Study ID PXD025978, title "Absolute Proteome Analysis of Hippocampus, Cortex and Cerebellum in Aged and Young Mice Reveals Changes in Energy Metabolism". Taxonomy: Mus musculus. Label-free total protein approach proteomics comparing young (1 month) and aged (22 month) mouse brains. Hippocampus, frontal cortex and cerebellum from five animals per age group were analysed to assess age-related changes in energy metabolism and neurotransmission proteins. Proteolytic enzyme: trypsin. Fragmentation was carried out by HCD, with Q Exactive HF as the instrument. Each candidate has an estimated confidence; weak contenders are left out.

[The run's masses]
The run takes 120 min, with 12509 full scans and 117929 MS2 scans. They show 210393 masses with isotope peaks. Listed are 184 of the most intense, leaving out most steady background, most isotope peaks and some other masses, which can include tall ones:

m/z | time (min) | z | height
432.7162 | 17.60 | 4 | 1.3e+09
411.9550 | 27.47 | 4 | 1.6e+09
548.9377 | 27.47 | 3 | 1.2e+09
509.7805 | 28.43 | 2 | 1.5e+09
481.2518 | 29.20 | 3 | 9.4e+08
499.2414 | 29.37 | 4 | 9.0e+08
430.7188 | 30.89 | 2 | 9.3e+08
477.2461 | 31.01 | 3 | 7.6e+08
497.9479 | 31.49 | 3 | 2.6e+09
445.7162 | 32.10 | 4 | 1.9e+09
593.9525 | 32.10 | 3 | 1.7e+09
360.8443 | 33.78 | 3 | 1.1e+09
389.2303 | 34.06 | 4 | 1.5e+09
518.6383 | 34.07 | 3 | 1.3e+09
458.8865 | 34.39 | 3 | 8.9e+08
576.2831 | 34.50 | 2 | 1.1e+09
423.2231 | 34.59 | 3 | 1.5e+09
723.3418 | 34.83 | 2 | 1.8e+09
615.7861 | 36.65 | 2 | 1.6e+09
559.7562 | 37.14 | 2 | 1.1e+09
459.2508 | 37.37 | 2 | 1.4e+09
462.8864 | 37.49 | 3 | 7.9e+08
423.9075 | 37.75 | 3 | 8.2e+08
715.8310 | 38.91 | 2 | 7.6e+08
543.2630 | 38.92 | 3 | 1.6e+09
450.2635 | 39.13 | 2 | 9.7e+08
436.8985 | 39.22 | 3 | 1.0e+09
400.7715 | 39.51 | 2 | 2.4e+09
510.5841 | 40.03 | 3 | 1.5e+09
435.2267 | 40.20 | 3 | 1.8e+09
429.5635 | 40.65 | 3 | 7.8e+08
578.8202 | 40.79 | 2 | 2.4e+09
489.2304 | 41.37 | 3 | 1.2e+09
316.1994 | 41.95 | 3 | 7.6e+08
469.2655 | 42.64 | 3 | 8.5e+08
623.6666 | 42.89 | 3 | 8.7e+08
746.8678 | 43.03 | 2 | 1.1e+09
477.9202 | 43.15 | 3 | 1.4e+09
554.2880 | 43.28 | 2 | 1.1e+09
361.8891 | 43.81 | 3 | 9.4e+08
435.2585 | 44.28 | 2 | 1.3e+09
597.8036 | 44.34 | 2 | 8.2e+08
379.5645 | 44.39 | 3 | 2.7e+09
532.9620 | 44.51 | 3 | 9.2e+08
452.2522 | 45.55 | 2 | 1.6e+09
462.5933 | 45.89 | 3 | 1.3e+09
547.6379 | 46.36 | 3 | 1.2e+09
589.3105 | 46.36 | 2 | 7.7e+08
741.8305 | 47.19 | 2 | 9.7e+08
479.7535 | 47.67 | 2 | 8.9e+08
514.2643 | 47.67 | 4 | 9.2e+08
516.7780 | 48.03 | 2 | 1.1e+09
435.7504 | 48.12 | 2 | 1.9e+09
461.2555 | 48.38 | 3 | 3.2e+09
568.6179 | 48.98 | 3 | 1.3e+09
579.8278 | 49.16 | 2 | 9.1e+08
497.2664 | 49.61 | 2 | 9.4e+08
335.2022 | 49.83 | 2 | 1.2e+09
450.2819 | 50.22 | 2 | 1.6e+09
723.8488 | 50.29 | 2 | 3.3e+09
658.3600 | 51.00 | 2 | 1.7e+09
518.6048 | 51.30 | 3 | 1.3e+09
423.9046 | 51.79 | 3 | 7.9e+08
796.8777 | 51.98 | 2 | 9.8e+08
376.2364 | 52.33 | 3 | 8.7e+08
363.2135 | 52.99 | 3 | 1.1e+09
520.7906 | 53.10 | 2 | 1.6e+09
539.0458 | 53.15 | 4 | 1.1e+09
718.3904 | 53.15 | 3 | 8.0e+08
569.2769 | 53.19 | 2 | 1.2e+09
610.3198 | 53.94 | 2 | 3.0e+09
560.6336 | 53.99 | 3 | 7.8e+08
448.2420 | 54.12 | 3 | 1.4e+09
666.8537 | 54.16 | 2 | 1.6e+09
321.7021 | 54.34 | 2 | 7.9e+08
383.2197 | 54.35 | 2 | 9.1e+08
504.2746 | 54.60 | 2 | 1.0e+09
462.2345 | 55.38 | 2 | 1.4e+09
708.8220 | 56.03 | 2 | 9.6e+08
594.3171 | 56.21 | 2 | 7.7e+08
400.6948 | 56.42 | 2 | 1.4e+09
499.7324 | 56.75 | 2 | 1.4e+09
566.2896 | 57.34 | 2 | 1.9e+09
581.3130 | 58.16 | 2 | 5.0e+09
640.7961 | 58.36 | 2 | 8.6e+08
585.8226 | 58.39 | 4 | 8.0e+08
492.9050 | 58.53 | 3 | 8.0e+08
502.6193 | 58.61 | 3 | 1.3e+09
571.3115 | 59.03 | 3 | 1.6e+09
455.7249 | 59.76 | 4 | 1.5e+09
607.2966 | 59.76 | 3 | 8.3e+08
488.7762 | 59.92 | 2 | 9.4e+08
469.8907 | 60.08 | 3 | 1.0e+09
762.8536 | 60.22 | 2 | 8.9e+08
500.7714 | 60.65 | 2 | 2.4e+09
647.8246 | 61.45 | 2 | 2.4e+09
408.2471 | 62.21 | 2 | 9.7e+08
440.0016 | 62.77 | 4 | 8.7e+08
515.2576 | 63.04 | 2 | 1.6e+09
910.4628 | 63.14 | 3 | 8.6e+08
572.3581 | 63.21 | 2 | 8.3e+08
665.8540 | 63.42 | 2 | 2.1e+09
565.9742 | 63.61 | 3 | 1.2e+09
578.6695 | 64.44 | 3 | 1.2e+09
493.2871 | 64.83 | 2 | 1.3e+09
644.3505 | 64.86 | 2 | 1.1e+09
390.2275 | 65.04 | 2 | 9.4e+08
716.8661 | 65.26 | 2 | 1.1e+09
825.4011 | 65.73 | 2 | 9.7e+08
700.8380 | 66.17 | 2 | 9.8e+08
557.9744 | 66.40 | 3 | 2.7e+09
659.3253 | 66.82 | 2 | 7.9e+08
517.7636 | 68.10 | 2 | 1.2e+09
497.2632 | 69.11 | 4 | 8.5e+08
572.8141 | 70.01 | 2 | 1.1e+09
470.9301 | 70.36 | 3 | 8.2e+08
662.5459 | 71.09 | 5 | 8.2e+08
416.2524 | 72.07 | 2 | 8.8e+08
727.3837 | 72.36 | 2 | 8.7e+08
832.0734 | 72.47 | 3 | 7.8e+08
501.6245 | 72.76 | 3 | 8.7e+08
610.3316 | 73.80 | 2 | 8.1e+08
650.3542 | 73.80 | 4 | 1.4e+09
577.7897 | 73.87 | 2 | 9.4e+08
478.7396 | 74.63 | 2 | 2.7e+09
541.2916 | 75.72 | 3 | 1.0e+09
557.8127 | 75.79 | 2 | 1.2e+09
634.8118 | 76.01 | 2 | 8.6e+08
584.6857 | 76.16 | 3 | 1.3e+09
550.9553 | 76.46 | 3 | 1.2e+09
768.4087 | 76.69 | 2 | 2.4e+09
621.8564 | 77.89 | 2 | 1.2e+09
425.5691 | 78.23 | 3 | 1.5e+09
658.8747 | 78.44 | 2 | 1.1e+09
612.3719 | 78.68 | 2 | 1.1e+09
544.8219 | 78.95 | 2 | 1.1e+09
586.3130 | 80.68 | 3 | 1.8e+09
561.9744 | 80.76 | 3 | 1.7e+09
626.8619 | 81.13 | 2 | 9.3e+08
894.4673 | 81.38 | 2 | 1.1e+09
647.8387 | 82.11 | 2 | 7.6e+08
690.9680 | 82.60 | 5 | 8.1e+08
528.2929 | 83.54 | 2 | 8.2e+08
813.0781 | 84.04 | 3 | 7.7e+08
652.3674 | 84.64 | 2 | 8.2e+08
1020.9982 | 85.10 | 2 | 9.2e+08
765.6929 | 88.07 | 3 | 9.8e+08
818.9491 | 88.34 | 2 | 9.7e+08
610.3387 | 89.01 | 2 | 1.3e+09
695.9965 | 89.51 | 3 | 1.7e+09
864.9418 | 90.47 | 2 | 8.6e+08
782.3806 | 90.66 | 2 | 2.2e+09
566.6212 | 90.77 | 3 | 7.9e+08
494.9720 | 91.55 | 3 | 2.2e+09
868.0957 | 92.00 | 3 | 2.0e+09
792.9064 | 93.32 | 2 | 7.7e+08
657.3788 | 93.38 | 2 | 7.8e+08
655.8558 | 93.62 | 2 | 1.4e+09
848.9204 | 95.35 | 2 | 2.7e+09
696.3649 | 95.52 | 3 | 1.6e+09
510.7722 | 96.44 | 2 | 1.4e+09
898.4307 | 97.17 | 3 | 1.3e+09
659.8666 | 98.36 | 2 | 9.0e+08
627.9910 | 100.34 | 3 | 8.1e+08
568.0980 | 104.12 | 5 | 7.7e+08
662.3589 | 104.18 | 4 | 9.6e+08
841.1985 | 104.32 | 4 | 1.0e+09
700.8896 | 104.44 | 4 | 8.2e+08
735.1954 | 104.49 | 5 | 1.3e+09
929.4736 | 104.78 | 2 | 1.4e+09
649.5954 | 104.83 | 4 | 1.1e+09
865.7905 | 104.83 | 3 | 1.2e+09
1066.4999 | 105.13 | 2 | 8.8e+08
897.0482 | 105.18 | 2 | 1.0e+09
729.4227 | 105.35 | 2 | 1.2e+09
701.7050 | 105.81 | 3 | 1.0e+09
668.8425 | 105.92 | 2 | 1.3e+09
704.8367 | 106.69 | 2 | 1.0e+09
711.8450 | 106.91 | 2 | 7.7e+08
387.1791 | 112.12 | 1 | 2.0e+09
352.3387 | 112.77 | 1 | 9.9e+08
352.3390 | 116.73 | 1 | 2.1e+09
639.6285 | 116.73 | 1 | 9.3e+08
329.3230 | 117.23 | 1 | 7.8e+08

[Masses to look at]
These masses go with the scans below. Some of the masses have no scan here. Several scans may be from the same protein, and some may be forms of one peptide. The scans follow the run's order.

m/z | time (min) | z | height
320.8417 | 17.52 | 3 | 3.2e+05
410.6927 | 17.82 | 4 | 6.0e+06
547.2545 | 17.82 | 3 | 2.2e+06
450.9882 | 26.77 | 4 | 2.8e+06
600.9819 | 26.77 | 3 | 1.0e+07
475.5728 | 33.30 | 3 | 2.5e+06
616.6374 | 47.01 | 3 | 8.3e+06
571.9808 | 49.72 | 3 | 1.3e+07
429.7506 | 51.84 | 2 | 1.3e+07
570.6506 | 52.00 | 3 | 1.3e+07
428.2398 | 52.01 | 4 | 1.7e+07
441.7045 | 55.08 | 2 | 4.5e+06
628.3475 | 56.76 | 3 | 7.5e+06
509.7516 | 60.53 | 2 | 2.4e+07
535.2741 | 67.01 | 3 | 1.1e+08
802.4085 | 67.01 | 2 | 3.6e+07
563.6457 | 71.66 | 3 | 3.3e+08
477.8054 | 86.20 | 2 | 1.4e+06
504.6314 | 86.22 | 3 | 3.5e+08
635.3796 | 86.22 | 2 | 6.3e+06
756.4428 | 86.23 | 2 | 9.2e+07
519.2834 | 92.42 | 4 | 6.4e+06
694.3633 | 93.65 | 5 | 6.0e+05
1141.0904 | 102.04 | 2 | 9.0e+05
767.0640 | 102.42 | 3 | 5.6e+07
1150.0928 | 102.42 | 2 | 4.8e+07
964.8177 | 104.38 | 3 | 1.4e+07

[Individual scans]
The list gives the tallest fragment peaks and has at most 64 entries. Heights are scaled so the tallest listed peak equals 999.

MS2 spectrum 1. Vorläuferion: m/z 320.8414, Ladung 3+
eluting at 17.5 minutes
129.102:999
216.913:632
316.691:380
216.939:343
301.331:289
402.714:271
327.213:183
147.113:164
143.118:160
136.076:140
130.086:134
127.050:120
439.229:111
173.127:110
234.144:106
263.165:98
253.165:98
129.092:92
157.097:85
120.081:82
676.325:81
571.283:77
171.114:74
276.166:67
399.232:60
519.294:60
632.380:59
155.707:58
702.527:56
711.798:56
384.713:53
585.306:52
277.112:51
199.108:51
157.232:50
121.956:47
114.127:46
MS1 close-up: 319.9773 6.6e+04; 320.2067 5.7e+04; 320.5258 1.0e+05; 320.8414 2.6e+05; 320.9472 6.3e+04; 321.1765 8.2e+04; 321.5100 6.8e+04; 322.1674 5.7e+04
Rank 1: GVGDLRESK (confidence 99%)
Protein: Serine and arginine-rich splicing factor 11 (Srsf11, E9Q6E5)
Peak labels:
a2 129.102
y5++ 316.691
y7++ 402.714
y1 147.113
y1-NH3 130.086
y2 234.144
b2 157.097
y4 519.294
y5 632.380

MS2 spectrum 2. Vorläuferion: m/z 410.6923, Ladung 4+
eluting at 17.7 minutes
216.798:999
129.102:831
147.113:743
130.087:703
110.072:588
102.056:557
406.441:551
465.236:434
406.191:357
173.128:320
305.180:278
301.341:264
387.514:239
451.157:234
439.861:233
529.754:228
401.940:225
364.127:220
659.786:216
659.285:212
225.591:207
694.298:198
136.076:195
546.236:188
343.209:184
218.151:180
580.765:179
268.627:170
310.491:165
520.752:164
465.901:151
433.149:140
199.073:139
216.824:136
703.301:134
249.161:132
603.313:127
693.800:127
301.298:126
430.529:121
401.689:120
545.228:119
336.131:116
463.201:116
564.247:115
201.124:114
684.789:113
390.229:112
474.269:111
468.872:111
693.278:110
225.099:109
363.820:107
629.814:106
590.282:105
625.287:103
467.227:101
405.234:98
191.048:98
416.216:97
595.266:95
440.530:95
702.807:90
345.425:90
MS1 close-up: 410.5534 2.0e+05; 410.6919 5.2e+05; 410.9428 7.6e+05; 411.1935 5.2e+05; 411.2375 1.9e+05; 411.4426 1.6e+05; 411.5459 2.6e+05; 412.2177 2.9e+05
Rank 1: EDHSLEHRCVESAK (confidence 99%)
Protein: Gamma-aminobutyric acid receptor-associated protein-like 2 (Gabarapl2, P60521)
Peak labels:
y1-H2O 129.102
y1 147.113
y1-NH3 130.087
imm H 110.072
a1 102.056
p-NH3++++ 406.441
y8++ 465.236
p-H2O++++ 406.191
y3 305.180
b4-H2O 451.157
y9++ 529.754
b3-H2O 364.127
b11-NH3++ 659.786
b11-H2O++ 659.285
y2 218.151
y8+++ 310.491
y9-H2O++ 520.752
y12+++ 465.901
b12-NH3++ 703.301
b9-H2O++ 545.228
b5-H2O 564.247
y2-NH3 201.124
b6-H2O 693.278
internal HS 225.099
y11++ 629.814
internal HSLE 467.227
y4-H2O 416.216
b10-NH3++ 595.266
b12-H2O++ 702.807

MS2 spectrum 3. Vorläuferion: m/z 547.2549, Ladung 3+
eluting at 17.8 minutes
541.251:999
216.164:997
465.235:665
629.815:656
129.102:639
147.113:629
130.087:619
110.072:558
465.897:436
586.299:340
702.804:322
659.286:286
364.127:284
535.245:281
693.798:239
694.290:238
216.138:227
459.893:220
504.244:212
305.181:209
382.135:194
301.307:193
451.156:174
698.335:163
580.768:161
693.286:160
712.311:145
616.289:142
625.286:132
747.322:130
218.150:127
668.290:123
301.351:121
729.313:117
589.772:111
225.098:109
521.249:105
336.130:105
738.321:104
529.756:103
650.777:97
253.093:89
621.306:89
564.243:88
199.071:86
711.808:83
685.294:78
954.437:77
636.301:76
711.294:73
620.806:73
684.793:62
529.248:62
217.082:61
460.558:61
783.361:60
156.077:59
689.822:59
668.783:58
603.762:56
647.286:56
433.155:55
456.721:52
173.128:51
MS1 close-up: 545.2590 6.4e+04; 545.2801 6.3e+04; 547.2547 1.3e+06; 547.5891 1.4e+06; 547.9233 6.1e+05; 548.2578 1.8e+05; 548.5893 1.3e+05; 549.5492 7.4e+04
The same neutral mass as scan 2, in a different charge state and at about the same time. Shared peaks include scan 2's y1, y2, y3, y8++, y9++, y11++ and y12+++.
Rank 1: EDHSLEHRCVESAK (confidence 99%)
Protein: Gamma-aminobutyric acid receptor-associated protein-like 2 (Gabarapl2, P60521)
Peak labels:
p-H2O+++ 541.251
y8++ 465.235
y11++ 629.815
y1-H2O 129.102
y1 147.113
y1-NH3 130.087
imm H 110.072
y12+++ 465.897
y10++ 586.299
b12-H2O++ 702.804
b11-H2O++ 659.286
b3-H2O 364.127
y3 305.181
b3 382.135
b4-H2O 451.156
b6-H2O 693.286
b13++ 747.322
y2 218.150
b11++ 668.290
internal HS 225.098
b13-H2O++ 738.321
y9++ 529.756
internal DH 253.093
y11-NH3++ 621.306
b5-H2O 564.243
b12++ 711.808
y6 636.301
b6 711.294
y11-H2O++ 620.806
a2 217.082
y8-NH3++ 456.721

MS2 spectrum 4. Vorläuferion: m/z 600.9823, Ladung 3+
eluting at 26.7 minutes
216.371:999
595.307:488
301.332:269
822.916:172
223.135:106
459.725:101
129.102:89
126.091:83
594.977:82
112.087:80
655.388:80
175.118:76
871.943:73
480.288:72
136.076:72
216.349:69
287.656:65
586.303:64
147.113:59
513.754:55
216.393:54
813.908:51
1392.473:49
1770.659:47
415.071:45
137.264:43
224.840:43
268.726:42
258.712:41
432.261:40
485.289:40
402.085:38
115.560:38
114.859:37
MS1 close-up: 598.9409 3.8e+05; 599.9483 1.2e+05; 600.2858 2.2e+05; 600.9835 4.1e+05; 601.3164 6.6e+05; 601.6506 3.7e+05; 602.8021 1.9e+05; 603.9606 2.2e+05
Rank 1: RLSQIGVENTEENRR (confidence 99%)
Protein: Fructose-bisphosphate aldolase C (Aldoc, P05063)
Peak labels:
p-NH3+++ 595.307
y14++ 822.916
y3++ 223.135
y7++ 459.725
p-H2O+++ 594.977
imm R-NH3 112.087
b6 655.388
y1 175.118
y4++ 287.656
b14++ 813.908

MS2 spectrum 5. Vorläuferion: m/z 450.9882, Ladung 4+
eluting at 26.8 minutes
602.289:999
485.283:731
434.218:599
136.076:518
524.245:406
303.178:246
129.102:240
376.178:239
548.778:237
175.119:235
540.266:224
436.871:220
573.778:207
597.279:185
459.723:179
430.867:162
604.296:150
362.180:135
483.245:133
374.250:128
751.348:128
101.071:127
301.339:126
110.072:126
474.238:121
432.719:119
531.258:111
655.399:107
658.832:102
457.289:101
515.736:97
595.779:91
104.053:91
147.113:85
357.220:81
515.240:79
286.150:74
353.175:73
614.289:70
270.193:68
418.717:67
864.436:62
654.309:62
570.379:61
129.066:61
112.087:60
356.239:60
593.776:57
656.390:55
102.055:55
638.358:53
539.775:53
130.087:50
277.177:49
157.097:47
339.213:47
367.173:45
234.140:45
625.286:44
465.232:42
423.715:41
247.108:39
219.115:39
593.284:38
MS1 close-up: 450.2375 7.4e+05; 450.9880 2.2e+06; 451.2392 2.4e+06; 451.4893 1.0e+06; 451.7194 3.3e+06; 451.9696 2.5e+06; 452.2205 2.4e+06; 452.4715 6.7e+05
Rank 1: RLSQIGVENTEENRR (confidence 99%)
Protein: Fructose-bisphosphate aldolase C (Aldoc, P05063)
Peak labels:
y10++ 602.289
b4 485.283
y8++ 524.245
y1 175.119
y9++ 573.778
y7++ 459.723
imm Q 101.071
y11++ 658.832
a4 457.289
y8-NH3++ 515.736
b3 357.220
y8-H2O++ 515.240
b2 270.193
imm R-NH3 112.087
y10-NH3++ 593.776
imm E 102.055
b6-NH3 638.358
b3-H2O 339.213
b4-H2O++ 234.140
y10-H2O++ 593.284
Probably co-isolated: EERQAHLTNQYMQR/4 at m/z 451.72, with y2 303.178, y3 434.218, y4 597.279, b5 614.289, b6 751.348, b7 864.436

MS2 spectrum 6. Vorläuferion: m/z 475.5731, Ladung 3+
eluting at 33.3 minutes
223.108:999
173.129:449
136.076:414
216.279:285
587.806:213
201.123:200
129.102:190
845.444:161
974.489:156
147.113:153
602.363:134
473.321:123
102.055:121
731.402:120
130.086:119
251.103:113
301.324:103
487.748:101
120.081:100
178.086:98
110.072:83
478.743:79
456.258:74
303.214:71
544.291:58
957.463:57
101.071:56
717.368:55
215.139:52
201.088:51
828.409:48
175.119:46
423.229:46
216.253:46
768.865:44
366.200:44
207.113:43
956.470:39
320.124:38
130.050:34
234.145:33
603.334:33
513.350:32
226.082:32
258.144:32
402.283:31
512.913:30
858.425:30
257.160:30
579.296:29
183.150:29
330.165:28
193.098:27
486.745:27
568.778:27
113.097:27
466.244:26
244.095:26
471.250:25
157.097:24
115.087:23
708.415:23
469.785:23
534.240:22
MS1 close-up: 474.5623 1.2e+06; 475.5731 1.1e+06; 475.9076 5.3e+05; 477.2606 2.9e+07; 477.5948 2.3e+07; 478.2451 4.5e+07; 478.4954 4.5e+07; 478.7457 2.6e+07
Rank 1: SYSLENEEAVRK (confidence 99%)
Protein: Kelch-like protein 11 (Klhl11, Q8CE33)
Peak labels:
a2 223.108
internal SL-CO 173.129
imm Y 136.076
y10++ 587.806
internal SL 201.123
y1-H2O 129.102
y7 845.444
y8 974.489
y1 147.113
y5 602.363
y4 473.321
imm E 102.055
y6 731.402
y1-NH3 130.086
b2 251.103
y8++ 487.748
y8-H2O++ 478.743
internal EAVR 456.258
y2 303.214
y9++ 544.291
y8-NH3 957.463
internal EA 201.088
y7++ 423.229
y8-H2O 956.470
b3-H2O 320.124
internal EN-H2O 226.082
y3 402.283
y10-NH3++ 579.296
internal SLE 330.165
internal EN 244.095

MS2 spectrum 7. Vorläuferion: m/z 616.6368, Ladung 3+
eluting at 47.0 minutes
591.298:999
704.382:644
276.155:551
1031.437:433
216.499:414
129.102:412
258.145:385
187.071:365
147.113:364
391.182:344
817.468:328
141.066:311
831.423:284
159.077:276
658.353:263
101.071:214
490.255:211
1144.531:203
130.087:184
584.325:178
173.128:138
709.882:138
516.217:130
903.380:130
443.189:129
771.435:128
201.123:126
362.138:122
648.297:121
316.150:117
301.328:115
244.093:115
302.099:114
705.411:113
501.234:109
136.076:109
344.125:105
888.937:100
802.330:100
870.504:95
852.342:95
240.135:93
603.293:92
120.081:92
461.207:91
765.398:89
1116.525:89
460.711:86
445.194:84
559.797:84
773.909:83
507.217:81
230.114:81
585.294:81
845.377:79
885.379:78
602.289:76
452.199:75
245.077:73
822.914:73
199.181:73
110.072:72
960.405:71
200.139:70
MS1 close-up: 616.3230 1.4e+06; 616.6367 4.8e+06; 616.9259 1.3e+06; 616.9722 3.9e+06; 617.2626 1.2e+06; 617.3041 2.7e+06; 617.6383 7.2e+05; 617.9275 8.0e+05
Rank 1: unidentified

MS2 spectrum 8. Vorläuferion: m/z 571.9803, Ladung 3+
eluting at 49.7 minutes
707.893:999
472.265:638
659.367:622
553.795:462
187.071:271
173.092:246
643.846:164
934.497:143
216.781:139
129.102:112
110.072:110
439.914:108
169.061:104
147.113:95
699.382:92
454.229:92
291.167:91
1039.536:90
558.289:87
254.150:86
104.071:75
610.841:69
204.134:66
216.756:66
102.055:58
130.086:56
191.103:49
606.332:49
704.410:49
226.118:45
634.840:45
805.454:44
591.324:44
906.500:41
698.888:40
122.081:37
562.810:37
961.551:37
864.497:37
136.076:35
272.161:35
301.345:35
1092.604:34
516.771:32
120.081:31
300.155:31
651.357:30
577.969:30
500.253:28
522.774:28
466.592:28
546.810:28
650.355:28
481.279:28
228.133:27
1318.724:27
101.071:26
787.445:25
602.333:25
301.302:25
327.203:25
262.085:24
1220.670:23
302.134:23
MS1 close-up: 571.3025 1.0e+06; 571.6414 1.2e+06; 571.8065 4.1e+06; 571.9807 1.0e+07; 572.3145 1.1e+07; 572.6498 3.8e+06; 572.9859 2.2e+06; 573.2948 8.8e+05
Rank 1: EGIPPQQQRLIYSGK (confidence 99%)
Protein: Ubiquitin-like protein NEDD8 (Nedd8, P29595)
Peak labels:
y12++ 707.893
y12+++ 472.265
y11++ 659.367
b2 187.071
y1-H2O 129.102
b2-H2O 169.061
y1 147.113
y12-NH3++ 699.382
y4 454.229
y3 291.167
y10++ 610.841
y2 204.134
a1 102.055
y1-NH3 130.086
internal PQ 226.118
y12-H2O++ 698.888
imm Y 136.076
a3 272.161
b3 300.155
y9++ 546.810
y11-H2O++ 650.355
imm Q 101.071
y10-NH3++ 602.333
y10 1220.670

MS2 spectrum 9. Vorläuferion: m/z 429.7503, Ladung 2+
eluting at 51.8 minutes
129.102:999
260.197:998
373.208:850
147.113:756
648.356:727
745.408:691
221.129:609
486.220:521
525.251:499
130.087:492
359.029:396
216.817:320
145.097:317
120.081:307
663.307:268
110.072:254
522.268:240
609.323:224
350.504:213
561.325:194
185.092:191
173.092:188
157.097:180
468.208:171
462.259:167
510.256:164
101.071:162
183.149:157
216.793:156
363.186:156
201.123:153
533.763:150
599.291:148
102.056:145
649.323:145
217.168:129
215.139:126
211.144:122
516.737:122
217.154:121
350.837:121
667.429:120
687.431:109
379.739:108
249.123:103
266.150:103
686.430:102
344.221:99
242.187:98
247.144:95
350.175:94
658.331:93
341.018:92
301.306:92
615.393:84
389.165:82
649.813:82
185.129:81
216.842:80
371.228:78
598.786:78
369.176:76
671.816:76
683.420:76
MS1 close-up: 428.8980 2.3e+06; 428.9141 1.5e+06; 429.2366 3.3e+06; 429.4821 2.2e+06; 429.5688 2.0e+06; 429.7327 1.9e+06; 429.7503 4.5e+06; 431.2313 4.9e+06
Rank 1: IPSVSDLK (confidence 90%)
Protein: Elongation factor G, mitochondrial (Gfm1, Q8K0D5)
Peak labels:
y1-H2O 129.102
y2 260.197
y7++ 373.208
y1 147.113
y6 648.356
y7 745.408
internal PSVSD 486.220
y1-NH3 130.087
y5 561.325
y4 462.259
a2 183.149
b2 211.144
y2-H2O 242.187
internal SVSD 389.165

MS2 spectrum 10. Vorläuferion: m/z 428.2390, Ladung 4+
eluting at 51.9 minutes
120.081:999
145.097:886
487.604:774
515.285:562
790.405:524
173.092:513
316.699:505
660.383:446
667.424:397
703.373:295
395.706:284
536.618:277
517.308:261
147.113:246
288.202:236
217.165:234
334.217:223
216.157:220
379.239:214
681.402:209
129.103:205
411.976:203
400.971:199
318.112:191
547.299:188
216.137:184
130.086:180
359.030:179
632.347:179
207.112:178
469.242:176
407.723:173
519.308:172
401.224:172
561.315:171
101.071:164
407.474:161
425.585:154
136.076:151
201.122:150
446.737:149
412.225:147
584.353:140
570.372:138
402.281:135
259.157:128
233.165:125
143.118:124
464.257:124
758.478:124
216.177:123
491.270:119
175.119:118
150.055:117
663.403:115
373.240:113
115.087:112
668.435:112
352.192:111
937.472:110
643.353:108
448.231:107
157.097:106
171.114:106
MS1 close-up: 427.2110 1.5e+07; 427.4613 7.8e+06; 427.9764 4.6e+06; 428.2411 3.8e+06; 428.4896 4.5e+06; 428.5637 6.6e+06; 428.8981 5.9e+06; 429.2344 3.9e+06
Rank 1: LYRQVLFSADDRVK (confidence 99%)
Protein: Fructose-bisphosphate aldolase C (Aldoc, P05063)
Peak labels:
imm F 120.081
y7 790.405
b5 660.383
y6 703.373
y7++ 395.706
y4 517.308
y1 147.113
y1-H2O 129.103
internal YRQV 547.299
y1-NH3 130.086
y8++ 469.242
b4 561.315
imm Q 101.071
imm Y 136.076
y3 402.281
y4++ 259.157
y6++ 352.192
y8 937.472
b5-NH3 643.353
internal YRQ 448.231

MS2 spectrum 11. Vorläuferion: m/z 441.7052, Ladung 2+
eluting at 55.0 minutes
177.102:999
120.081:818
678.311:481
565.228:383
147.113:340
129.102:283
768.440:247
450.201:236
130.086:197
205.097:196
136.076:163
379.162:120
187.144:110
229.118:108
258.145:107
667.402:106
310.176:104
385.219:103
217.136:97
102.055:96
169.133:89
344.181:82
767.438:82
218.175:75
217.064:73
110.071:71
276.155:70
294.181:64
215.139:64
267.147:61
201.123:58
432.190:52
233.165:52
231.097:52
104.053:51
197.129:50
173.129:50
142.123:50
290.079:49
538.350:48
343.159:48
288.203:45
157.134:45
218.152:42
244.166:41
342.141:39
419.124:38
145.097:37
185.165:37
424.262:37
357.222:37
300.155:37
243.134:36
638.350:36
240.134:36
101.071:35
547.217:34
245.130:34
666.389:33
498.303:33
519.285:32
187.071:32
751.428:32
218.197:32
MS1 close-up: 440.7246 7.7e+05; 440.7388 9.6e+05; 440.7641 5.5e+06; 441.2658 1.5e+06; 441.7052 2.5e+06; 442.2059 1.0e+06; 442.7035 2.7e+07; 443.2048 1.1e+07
Rank 1: GFLDACEK (confidence 99%)
Protein: Elongation factor G, mitochondrial (Gfm1, Q8K0D5)
Peak labels:
a2 177.102
imm F 120.081
y6 678.311
y5 565.228
y1 147.113
y1-H2O 129.102
y4 450.201
y1-NH3 130.086
b2 205.097
y3 379.162
internal LD 229.118
y2-H2O 258.145
imm E 102.055
y2 276.155
internal LD-CO 201.123
y4-H2O 432.190
internal DAC 290.079
internal DACE 419.124
internal LDA 300.155
y5-H2O 547.217
internal DA 187.071

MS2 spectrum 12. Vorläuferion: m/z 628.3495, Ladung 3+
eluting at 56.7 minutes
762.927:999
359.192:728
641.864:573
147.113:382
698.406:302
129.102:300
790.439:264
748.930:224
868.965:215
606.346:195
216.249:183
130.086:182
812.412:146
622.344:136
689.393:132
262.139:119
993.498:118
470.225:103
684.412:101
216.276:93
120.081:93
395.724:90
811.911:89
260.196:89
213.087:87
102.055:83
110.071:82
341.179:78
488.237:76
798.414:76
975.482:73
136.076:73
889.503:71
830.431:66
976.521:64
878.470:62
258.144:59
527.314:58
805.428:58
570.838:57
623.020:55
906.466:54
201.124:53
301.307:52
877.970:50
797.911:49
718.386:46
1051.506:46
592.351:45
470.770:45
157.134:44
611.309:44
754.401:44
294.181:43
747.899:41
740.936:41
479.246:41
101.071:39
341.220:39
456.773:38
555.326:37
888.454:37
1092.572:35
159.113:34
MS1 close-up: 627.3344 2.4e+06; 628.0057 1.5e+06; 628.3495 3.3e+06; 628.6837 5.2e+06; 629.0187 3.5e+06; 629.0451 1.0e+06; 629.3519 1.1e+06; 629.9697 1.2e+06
Rank 1: RVREAQSLISAAIEPDK (confidence 99%)
Protein: Serine and arginine-rich splicing factor 11 (Srsf11, E9Q6E5)
Peak labels:
b14++ 762.927
y3 359.192
b12++ 641.864
y1 147.113
b13++ 698.406
y1-H2O 129.102
b16++ 868.965
b11++ 606.346
y1-NH3 130.086
y8-H2O 812.412
p-H2O+++ 622.344
y2 262.139
y4-H2O 470.225
b2-NH3++ 120.081
internal PD 213.087
imm E 102.055
y3-H2O 341.179
y4 488.237
y8 830.431
b9++ 527.314
y15-H2O++ 805.428
internal SL 201.124
b8++ 470.770
imm Q 101.071

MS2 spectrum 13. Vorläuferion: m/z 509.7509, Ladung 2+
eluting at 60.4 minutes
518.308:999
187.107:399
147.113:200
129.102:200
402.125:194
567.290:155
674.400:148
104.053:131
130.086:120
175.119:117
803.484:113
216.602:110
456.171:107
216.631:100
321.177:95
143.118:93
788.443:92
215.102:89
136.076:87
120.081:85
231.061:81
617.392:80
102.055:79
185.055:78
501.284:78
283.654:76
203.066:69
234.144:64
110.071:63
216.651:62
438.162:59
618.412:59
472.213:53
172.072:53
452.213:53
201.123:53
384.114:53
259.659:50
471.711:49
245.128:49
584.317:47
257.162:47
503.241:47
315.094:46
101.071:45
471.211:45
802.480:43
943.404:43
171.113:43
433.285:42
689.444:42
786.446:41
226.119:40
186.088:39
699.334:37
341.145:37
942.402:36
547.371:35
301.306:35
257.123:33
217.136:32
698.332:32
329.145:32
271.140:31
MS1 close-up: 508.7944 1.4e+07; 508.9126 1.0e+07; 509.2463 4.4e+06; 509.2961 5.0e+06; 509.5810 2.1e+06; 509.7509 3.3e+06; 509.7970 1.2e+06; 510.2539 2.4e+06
Rank 1: DDNGVPFVR (confidence 99%)
Protein: Fructose-bisphosphate aldolase C (Aldoc, P05063)
Peak labels:
y4 518.308
b4 402.125
y6 674.400
y1 175.119
y7 788.443
imm F 120.081
b2 231.061
y4-NH3 501.284
a2 203.066
b4-H2O 384.114
y4++ 259.659
y2-NH3 257.162
internal NGV 271.140

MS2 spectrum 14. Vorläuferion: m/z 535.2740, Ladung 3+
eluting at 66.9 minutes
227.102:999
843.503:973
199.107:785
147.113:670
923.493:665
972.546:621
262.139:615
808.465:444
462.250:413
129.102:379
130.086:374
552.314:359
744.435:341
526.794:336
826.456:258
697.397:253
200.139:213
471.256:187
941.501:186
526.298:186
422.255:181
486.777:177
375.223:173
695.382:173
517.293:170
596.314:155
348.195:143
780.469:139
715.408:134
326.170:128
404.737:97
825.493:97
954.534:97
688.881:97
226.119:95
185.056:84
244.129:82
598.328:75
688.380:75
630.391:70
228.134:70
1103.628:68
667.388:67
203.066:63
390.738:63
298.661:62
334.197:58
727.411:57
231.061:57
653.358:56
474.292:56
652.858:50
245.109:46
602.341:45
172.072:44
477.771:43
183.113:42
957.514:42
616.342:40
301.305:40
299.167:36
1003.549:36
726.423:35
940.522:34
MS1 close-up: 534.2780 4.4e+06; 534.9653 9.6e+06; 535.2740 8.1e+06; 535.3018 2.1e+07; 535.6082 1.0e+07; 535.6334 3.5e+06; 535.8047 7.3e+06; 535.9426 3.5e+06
Relative to scan 13, this peptide measures about 585.31 Da heavier. The peaks in common include scan 13's b2. Shifted by that mass, divided by the ion's charge: scan 13's y4 to 1103.628 (y9 here), y4++ to 552.314 (y9++ here).
Rank 1: DDNGVPFVRTIQDK (confidence 85%)
Protein: Fructose-bisphosphate aldolase C (Aldoc, P05063)
Peak labels:
y1 147.113
y2 262.139
y1-H2O 129.102
y1-NH3 130.086
y9++ 552.314
y2-H2O 244.129
y9 1103.628
a2 203.066
b2 231.061

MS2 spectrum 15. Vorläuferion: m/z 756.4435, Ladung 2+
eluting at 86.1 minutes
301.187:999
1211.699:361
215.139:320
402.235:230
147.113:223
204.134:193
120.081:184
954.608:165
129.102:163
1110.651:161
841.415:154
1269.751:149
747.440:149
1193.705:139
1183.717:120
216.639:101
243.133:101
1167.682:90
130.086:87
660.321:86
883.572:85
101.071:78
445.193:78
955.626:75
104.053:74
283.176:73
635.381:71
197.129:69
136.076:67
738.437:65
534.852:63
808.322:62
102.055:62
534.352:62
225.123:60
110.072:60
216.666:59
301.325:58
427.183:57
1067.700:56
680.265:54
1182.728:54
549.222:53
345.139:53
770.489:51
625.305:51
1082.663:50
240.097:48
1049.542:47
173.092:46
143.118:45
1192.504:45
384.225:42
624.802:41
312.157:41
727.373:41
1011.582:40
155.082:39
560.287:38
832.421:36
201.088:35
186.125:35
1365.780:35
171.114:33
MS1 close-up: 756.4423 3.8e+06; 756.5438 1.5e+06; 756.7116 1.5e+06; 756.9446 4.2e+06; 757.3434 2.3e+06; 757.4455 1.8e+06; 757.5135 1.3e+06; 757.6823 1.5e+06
Rank 1: ELSDIALRIVTPGK (confidence 99%)
Protein: Fructose-bisphosphate aldolase C (Aldoc, P05063)
Peak labels:
y3 301.187
b11 1211.699
a2 215.139
y4 402.235
y1 147.113
y2 204.134
y9 954.608
y1-H2O 129.102
b10 1110.651
y12 1269.751
p-H2O++ 747.440
b2 243.133
y1-NH3 130.086
y8 883.572
b4 445.193
y3-H2O 283.176
y12++ 635.381
y10++ isotope 534.852
a1 102.055
y10++ 534.352
b2-H2O 225.123
b4-H2O 427.183
y10 1067.700
y11 1182.728
y7 770.489
a10 1082.663
y4-H2O 384.225
b3-H2O 312.157
b9 1011.582
internal PG 155.082
y2-H2O 186.125
b13 1365.780

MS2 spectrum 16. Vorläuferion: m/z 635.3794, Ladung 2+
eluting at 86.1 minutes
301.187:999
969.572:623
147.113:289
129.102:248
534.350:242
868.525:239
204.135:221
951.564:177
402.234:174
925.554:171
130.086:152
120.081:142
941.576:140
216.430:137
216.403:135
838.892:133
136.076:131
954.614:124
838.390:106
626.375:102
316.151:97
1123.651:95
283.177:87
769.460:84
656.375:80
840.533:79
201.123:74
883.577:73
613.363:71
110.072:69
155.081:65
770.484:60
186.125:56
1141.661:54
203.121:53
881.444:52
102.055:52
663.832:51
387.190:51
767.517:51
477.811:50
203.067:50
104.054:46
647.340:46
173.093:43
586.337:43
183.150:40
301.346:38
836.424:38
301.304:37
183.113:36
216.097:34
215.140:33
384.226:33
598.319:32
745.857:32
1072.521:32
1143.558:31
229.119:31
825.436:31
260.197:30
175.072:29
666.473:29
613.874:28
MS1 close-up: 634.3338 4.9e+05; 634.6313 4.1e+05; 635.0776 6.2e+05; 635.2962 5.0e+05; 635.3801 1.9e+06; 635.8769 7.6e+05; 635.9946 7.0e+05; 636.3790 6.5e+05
Compared with scan 15, this peptide measures about 242.13 Da lighter. The two peak together, so the shorter may have broken off the longer in the ion source. Recurring here: scan 15's y1, y2, y3, y4, y7, y8, y9 and y10++. Shifted by that mass: scan 15's b4 to 203.067 (b2 here), b9 to 769.460 (b7 here), b10 to 868.525 (b8 here), b11 to 969.572 (b9 here), b13 to 1123.651 (b11 here).
Rank 1: SDIALRIVTPGK (confidence 99%)
Protein: Fructose-bisphosphate aldolase C (Aldoc, P05063)
Peak labels:
y3 301.187
b9 969.572
y1 147.113
y1-H2O 129.102
y10++ 534.350
b8 868.525
y2 204.135
b9-H2O 951.564
y4 402.234
y1-NH3 130.086
a9 941.576
y9 954.614
p-H2O++ 626.375
b3 316.151
b11 1123.651
y3-H2O 283.177
b7 769.460
b6 656.375
a8 840.533
internal VT 201.123
y8 883.577
internal PG 155.081
y7 770.484
y2-H2O 186.125
b4 387.190
y9++ 477.811
b2 203.067
internal VT-H2O 183.113
y4-H2O 384.226
internal DI 229.119
a2 175.072

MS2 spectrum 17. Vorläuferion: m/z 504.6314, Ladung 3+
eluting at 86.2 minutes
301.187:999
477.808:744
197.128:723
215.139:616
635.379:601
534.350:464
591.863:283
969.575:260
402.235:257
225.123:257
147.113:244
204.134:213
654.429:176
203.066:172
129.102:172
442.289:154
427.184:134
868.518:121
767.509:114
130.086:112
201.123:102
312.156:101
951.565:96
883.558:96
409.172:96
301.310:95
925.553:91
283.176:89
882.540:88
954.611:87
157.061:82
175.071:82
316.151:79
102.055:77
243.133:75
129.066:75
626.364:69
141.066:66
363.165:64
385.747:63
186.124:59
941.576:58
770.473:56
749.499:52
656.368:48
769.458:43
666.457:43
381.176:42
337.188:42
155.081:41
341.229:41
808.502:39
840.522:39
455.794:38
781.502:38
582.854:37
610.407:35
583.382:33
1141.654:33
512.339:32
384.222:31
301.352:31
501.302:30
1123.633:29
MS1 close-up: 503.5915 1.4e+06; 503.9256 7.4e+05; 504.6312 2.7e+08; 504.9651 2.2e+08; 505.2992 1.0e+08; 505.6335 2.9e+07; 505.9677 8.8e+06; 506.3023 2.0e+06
Same neutral mass as scan 15, at another charge and at about the same time. Recurring here: scan 15's b2, y1, y2, y3, y4, y9, y10++ and y12++.
Rank 1: ELSDIALRIVTPGK (confidence 99%)
Protein: Fructose-bisphosphate aldolase C (Aldoc, P05063)
Peak labels:
y3 301.187
y9++ 477.808
a2 215.139
y12++ 635.379
y10++ 534.350
y11++ 591.863
y4 402.235
b2-H2O 225.123
y1 147.113
y2 204.134
internal SD 203.066
y1-H2O 129.102
y8++ 442.289
b4-H2O 427.184
y1-NH3 130.086
internal LS 201.123
b3-H2O 312.156
y3-H2O 283.176
y9 954.611
internal SD-CO 175.071
internal LSD 316.151
a1 102.055
b2 243.133
y7++ 385.747
y2-H2O 186.124
internal PG 155.081
internal ALR 341.229
y11-H2O++ 582.854
y4-H2O 384.222
y5 501.302

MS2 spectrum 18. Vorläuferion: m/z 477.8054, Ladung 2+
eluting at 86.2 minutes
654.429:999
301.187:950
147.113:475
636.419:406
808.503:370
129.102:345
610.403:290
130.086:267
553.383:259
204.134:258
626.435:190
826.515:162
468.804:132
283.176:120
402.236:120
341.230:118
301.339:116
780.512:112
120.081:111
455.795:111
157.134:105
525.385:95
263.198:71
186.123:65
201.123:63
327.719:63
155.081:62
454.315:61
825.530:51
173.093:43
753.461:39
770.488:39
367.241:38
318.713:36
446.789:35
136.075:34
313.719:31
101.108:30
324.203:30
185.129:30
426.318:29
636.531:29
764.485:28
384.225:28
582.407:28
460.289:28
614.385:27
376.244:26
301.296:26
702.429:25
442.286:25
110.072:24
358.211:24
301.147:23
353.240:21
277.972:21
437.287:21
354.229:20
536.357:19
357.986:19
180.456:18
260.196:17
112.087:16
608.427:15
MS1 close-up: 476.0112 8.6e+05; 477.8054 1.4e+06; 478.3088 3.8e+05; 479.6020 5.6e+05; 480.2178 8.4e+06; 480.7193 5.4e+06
Relative to scan 16, the neutral mass is about 315.15 Da lighter. Recurring here: scan 16's y1, y2, y3, y4 and y7. Shifted by that mass: scan 16's b6 to 341.230 (b3 here), b7 to 454.315 (b4 here), b8 to 553.383 (b5 here), b9 to 654.429 (b6 here), b11 to 808.503 (b8 here).
Rank 1: ALRIVTPGK (confidence 90%)
Protein: Fructose-bisphosphate aldolase C (Aldoc, P05063)
Peak labels:
b6 654.429
y3 301.187
y1 147.113
b6-H2O 636.419
b8 808.503
y1-H2O 129.102
y1-NH3 130.086
b5 553.383
y2 204.134
a6 626.435
p-H2O++ 468.804
y3-H2O 283.176
y4 402.236
b3 341.230
a8 780.512
a2 157.134
a5 525.385
y2-H2O 186.123
internal VT 201.123
b6++ 327.719
internal PG 155.081
b4 454.315
y7-NH3 753.461
y7 770.488
b7-H2O++ 367.241
b6-H2O++ 318.713
imm K 101.108
b3-NH3 324.203
b2 185.129
a4 426.318
y4-H2O 384.225
y6 614.385
b7++ 376.244
y8++ 442.286
b4-NH3 437.287
b5-NH3 536.357
imm R-NH3 112.087

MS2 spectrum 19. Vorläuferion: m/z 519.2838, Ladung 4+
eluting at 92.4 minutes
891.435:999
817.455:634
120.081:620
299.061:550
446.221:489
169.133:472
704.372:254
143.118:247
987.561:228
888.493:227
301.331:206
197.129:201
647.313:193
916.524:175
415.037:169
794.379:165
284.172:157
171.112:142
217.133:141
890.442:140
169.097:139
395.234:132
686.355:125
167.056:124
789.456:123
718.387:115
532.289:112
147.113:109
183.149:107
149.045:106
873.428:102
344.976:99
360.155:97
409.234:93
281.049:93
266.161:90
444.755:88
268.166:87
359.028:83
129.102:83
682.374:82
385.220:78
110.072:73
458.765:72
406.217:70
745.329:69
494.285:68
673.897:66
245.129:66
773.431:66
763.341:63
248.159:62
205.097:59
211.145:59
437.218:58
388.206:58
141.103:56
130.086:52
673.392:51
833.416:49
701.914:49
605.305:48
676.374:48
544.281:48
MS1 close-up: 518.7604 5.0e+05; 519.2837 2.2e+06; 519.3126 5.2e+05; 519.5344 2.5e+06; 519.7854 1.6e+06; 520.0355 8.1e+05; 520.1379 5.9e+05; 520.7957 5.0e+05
Rank 1: VAFRETIVAPVPFDFTHK (confidence 99%)
Protein: Elongation factor G, mitochondrial (Gfm1, Q8K0D5)
Peak labels:
y7 891.435
b7 817.455
imm F 120.081
y7++ 446.221
internal PV-CO 169.133
b6 704.372
a2 143.118
b9 987.561
internal PV 197.129
y5 647.313
b8 916.524
y6 794.379
y2 284.172
b2 171.112
internal PF-CO 217.133
internal AP 169.097
b6-H2O 686.355
a7 789.456
y4 532.289
y1 147.113
y7-H2O 873.428
internal PFD 360.155
b7++ 409.234
y2-H2O 266.161
internal VAP 268.166
y1-H2O 129.102
y3 385.220
imm H 110.072
b8++ 458.765
internal PFDFTH 745.329
b9++ 494.285
internal PF 245.129
y7-H2O++ 437.218
internal AP-CO 141.103
y1-NH3 130.086
a6 676.374
y9++ 544.281

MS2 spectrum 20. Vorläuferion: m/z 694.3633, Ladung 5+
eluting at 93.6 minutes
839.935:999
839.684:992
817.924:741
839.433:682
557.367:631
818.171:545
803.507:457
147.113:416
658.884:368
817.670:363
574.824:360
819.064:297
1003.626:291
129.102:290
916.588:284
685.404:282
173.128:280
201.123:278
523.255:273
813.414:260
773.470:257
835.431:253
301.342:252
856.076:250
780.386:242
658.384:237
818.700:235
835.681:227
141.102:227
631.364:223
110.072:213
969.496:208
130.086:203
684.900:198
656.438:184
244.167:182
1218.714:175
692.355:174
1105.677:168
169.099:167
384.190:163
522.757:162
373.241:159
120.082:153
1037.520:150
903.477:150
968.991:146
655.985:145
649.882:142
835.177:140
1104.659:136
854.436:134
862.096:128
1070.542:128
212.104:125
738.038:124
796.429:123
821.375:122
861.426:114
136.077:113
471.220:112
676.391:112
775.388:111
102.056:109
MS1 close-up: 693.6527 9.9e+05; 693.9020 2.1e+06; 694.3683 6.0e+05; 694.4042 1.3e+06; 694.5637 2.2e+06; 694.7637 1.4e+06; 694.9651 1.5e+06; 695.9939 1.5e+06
Rank 1: LSGLRFVLQDGAHHMVDSNEISFIRAGEGALK (confidence 90%)
Protein: Elongation factor G, mitochondrial (Gfm1, Q8K0D5)
Peak labels:
y1 147.113
y11++ 574.824
y1-H2O 129.102
a2 173.128
b2 201.123
b7 773.470
y22+++ 780.386
y12++ 631.364
imm H 110.072
y18++ isotope 969.496
y1-NH3 130.086
imm F 120.082
y19++ 1037.520
y17++ 903.477
y18++ 968.991
y15++ 796.429
y24+++ 861.426
imm E 102.056

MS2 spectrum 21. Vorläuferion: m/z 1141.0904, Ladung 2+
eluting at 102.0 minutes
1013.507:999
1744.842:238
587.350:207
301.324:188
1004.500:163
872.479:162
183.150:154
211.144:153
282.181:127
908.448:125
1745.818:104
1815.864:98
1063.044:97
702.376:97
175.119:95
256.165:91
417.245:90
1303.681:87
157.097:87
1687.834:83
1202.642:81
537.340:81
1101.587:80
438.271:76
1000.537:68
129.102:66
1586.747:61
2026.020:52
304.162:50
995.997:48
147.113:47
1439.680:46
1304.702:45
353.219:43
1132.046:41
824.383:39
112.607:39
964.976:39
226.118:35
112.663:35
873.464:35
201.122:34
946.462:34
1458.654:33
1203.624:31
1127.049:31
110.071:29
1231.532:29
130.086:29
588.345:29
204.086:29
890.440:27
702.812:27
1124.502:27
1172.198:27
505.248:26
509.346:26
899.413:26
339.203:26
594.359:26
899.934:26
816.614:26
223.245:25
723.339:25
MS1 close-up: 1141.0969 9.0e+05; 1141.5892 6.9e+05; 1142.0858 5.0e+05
Rank 1: GVVPLAGTD(-18.01)GETTTQGLDGLLER (confidence 60%); GVVPLAGTDGE(-18.01)TTTQGLDGLLER (confidence 25%)
Positional isomers that this scan does not fully resolve.
Protein: Fructose-bisphosphate aldolase C (Aldoc, P05063)
Peak labels (first sequence):
y20++ 1013.507
y17 1744.842
y5 587.350
y20-H2O++ 1004.500
y8 872.479
internal PL-CO 183.150
internal PL 211.144
internal PLA 282.181
y18++ 908.448
y18 1815.864
y21++ 1063.044
y6 702.376
y1 175.119
b3 256.165
y3 417.245
y12 1303.681
b2 157.097
y16 1687.834
y11 1202.642
b6 537.340
y10 1101.587
y9 1000.537
a2 129.102
y15 1586.747
y20 2026.020
y2 304.162
b4 353.219
y19++ 964.976
a6 509.346
internal PLAG 339.203
b7 594.359
y18-NH3++ 899.934

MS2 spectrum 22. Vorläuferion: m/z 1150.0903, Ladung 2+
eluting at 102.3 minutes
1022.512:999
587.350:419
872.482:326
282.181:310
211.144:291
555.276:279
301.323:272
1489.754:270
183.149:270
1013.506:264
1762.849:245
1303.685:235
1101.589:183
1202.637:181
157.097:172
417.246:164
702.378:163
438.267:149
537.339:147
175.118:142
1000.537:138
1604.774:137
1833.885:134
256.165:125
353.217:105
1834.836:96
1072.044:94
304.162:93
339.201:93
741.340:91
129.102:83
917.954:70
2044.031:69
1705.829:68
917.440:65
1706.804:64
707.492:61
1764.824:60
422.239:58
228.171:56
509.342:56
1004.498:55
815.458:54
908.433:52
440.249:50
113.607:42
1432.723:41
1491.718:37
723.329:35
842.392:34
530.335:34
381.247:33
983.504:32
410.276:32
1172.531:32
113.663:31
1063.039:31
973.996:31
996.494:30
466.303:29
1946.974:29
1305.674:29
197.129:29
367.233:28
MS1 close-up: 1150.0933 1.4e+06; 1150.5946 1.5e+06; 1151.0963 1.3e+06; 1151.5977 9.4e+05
Rank 1: GVVPLAGTDGETTTQGLDGLLER (confidence 99%)
Protein: Fructose-bisphosphate aldolase C (Aldoc, P05063)
Peak labels:
y20++ 1022.512
y5 587.350
y8 872.482
internal PLA 282.181
internal PL 211.144
internal PLAGTD 555.276
y14 1489.754
internal PL-CO 183.149
y20-H2O++ 1013.506
y17 1762.849
y12 1303.685
y10 1101.589
y11 1202.637
b2 157.097
y3 417.246
y6 702.378
b6 537.339
y1 175.118
y9 1000.537
y15 1604.774
y18 1833.885
b3 256.165
b4 353.217
y21++ 1072.044
y2 304.162
internal PLAG 339.201
a2 129.102
y20 2044.031
y16 1705.829
y18++ 917.440
a3 228.171
a6 509.342
y7 815.458
y18-H2O++ 908.433
internal PLAGT 440.249
y13 1432.723
y4 530.335
internal VPLA 381.247
y9-NH3 983.504
y21-H2O++ 1063.039
y19++ 973.996
b11 996.494
b5 466.303
y19 1946.974
internal VP 197.129

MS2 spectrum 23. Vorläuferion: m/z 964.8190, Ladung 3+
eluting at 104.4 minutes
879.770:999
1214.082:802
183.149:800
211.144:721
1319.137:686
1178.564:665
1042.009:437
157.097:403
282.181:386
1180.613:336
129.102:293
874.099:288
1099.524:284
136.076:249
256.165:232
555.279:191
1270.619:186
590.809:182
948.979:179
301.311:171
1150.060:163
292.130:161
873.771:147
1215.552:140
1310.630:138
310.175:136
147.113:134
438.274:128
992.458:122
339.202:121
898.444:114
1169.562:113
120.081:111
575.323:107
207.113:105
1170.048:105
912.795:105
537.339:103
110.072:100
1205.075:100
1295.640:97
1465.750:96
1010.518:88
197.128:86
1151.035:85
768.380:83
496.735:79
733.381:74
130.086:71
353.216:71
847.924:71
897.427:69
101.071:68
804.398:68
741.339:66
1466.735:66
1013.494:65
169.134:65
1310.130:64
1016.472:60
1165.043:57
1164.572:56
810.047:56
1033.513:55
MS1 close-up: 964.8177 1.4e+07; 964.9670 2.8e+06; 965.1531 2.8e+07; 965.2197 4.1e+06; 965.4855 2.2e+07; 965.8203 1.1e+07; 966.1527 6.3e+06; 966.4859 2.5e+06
Against scan 22, the neutral mass is about 593.27 Da heavier. The peaks in common include that scan's b2, b3, b4 and b6. Shifted by that mass: scan 22's y1 to 768.380 (y6 here), y2 to 897.427 (y7 here), y3 to 1010.518 (y8 here), y5 to 1180.613 (y10 here), y6 to 1295.640 (y11 here).
Rank 1: GVVPLAGTDGETTTQGLDGLLERCAQYK (confidence 99%)
Protein: Fructose-bisphosphate aldolase C (Aldoc, P05063)
Peak labels:
y25+++ 879.770
y23++ 1214.082
internal PL-CO 183.149
internal PL 211.144
y25++ 1319.137
y22++ 1178.564
y19++ 1042.009
b2 157.097
internal PLA 282.181
y10 1180.613
a2 129.102
y20++ 1099.524
imm Y 136.076
b3 256.165
internal PLAGTD 555.279
y24++ 1270.619
y10++ 590.809
y17++ 948.979
y21++ 1150.060
internal QY 292.130
y25-NH3++ 1310.630
y2 310.175
y1 147.113
internal PLAG 339.202
y16++ 898.444
y22-H2O++ 1169.562
y22-NH3++ 1170.048
b6 537.339
y23-H2O++ 1205.075
y11 1295.640
y13 1465.750
y8 1010.518
internal VP 197.128
y6 768.380
y13++ 733.381
y1-NH3 130.086
b4 353.216
y15++ 847.924
y7 897.427
imm Q 101.071
b16-H2O 1466.735
y18++ 1013.494
internal VP-CO 169.134
y25-H2O++ 1310.130
y19-NH3++ 1033.513

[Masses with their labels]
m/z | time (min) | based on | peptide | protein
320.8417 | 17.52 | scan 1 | GVGDLRESK | Srsf11
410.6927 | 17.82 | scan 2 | EDHSLEHRCVESAK | Gabarapl2
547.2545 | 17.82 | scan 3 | EDHSLEHRCVESAK | Gabarapl2
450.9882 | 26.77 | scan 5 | RLSQIGVENTEENRR | Aldoc
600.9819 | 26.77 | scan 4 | RLSQIGVENTEENRR | Aldoc
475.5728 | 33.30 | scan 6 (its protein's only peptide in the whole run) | SYSLENEEAVRK | Klhl11 (rests on one peptide)
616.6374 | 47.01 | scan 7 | unknown | -
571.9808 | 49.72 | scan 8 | EGIPPQQQRLIYSGK | Nedd8
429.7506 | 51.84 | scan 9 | IPSVSDLK | Gfm1
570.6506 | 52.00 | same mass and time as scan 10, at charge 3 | LYRQVLFSADDRVK | Aldoc
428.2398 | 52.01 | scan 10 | LYRQVLFSADDRVK | Aldoc
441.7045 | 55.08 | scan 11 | GFLDACEK | Gfm1
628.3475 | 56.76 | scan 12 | RVREAQSLISAAIEPDK | Srsf11
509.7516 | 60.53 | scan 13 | DDNGVPFVR | Aldoc
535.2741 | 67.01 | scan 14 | DDNGVPFVRTIQDK | Aldoc
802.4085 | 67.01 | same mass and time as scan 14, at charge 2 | DDNGVPFVRTIQDK | Aldoc
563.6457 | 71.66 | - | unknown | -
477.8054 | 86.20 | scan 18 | ALRIVTPGK | Aldoc
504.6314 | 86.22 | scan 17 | ELSDIALRIVTPGK | Aldoc
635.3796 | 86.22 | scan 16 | SDIALRIVTPGK | Aldoc
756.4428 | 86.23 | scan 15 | ELSDIALRIVTPGK | Aldoc
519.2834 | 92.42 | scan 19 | VAFRETIVAPVPFDFTHK | Gfm1
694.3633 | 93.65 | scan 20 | LSGLRFVLQDGAHHMVDSNEISFIRAGEGALK | Gfm1
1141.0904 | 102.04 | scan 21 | GVVPLAGTD(-18.01)GETTTQGLDGLLER (site uncertain) | Aldoc
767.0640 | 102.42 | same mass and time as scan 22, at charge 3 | GVVPLAGTDGETTTQGLDGLLER | Aldoc
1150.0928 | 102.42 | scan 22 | GVVPLAGTDGETTTQGLDGLLER | Aldoc
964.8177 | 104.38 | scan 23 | GVVPLAGTDGETTTQGLDGLLERCAQYK | Aldoc

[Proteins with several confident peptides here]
- Scans 1 and 12: 2 peptides of Serine and arginine-rich splicing factor 11 (Srsf11, E9Q6E5). These scans cover residues 253-269 and 488-496 of its 511 residues.
- Scans 4, 5, 10, 13, 14, 15, 16, 17, 18, 21, 22 and 23: 9 peptides of Fructose-bisphosphate aldolase C (Aldoc, P05063). These scans cover residues 15-28, 43-71, 88-101 and 112-139 of its 363 residues.
- Scans 9, 11, 19 and 20: 4 peptides of Elongation factor G, mitochondrial (Gfm1, Q8K0D5). These scans cover residues 274-281, 523-540, 589-596 and 604-635 of its 751 residues.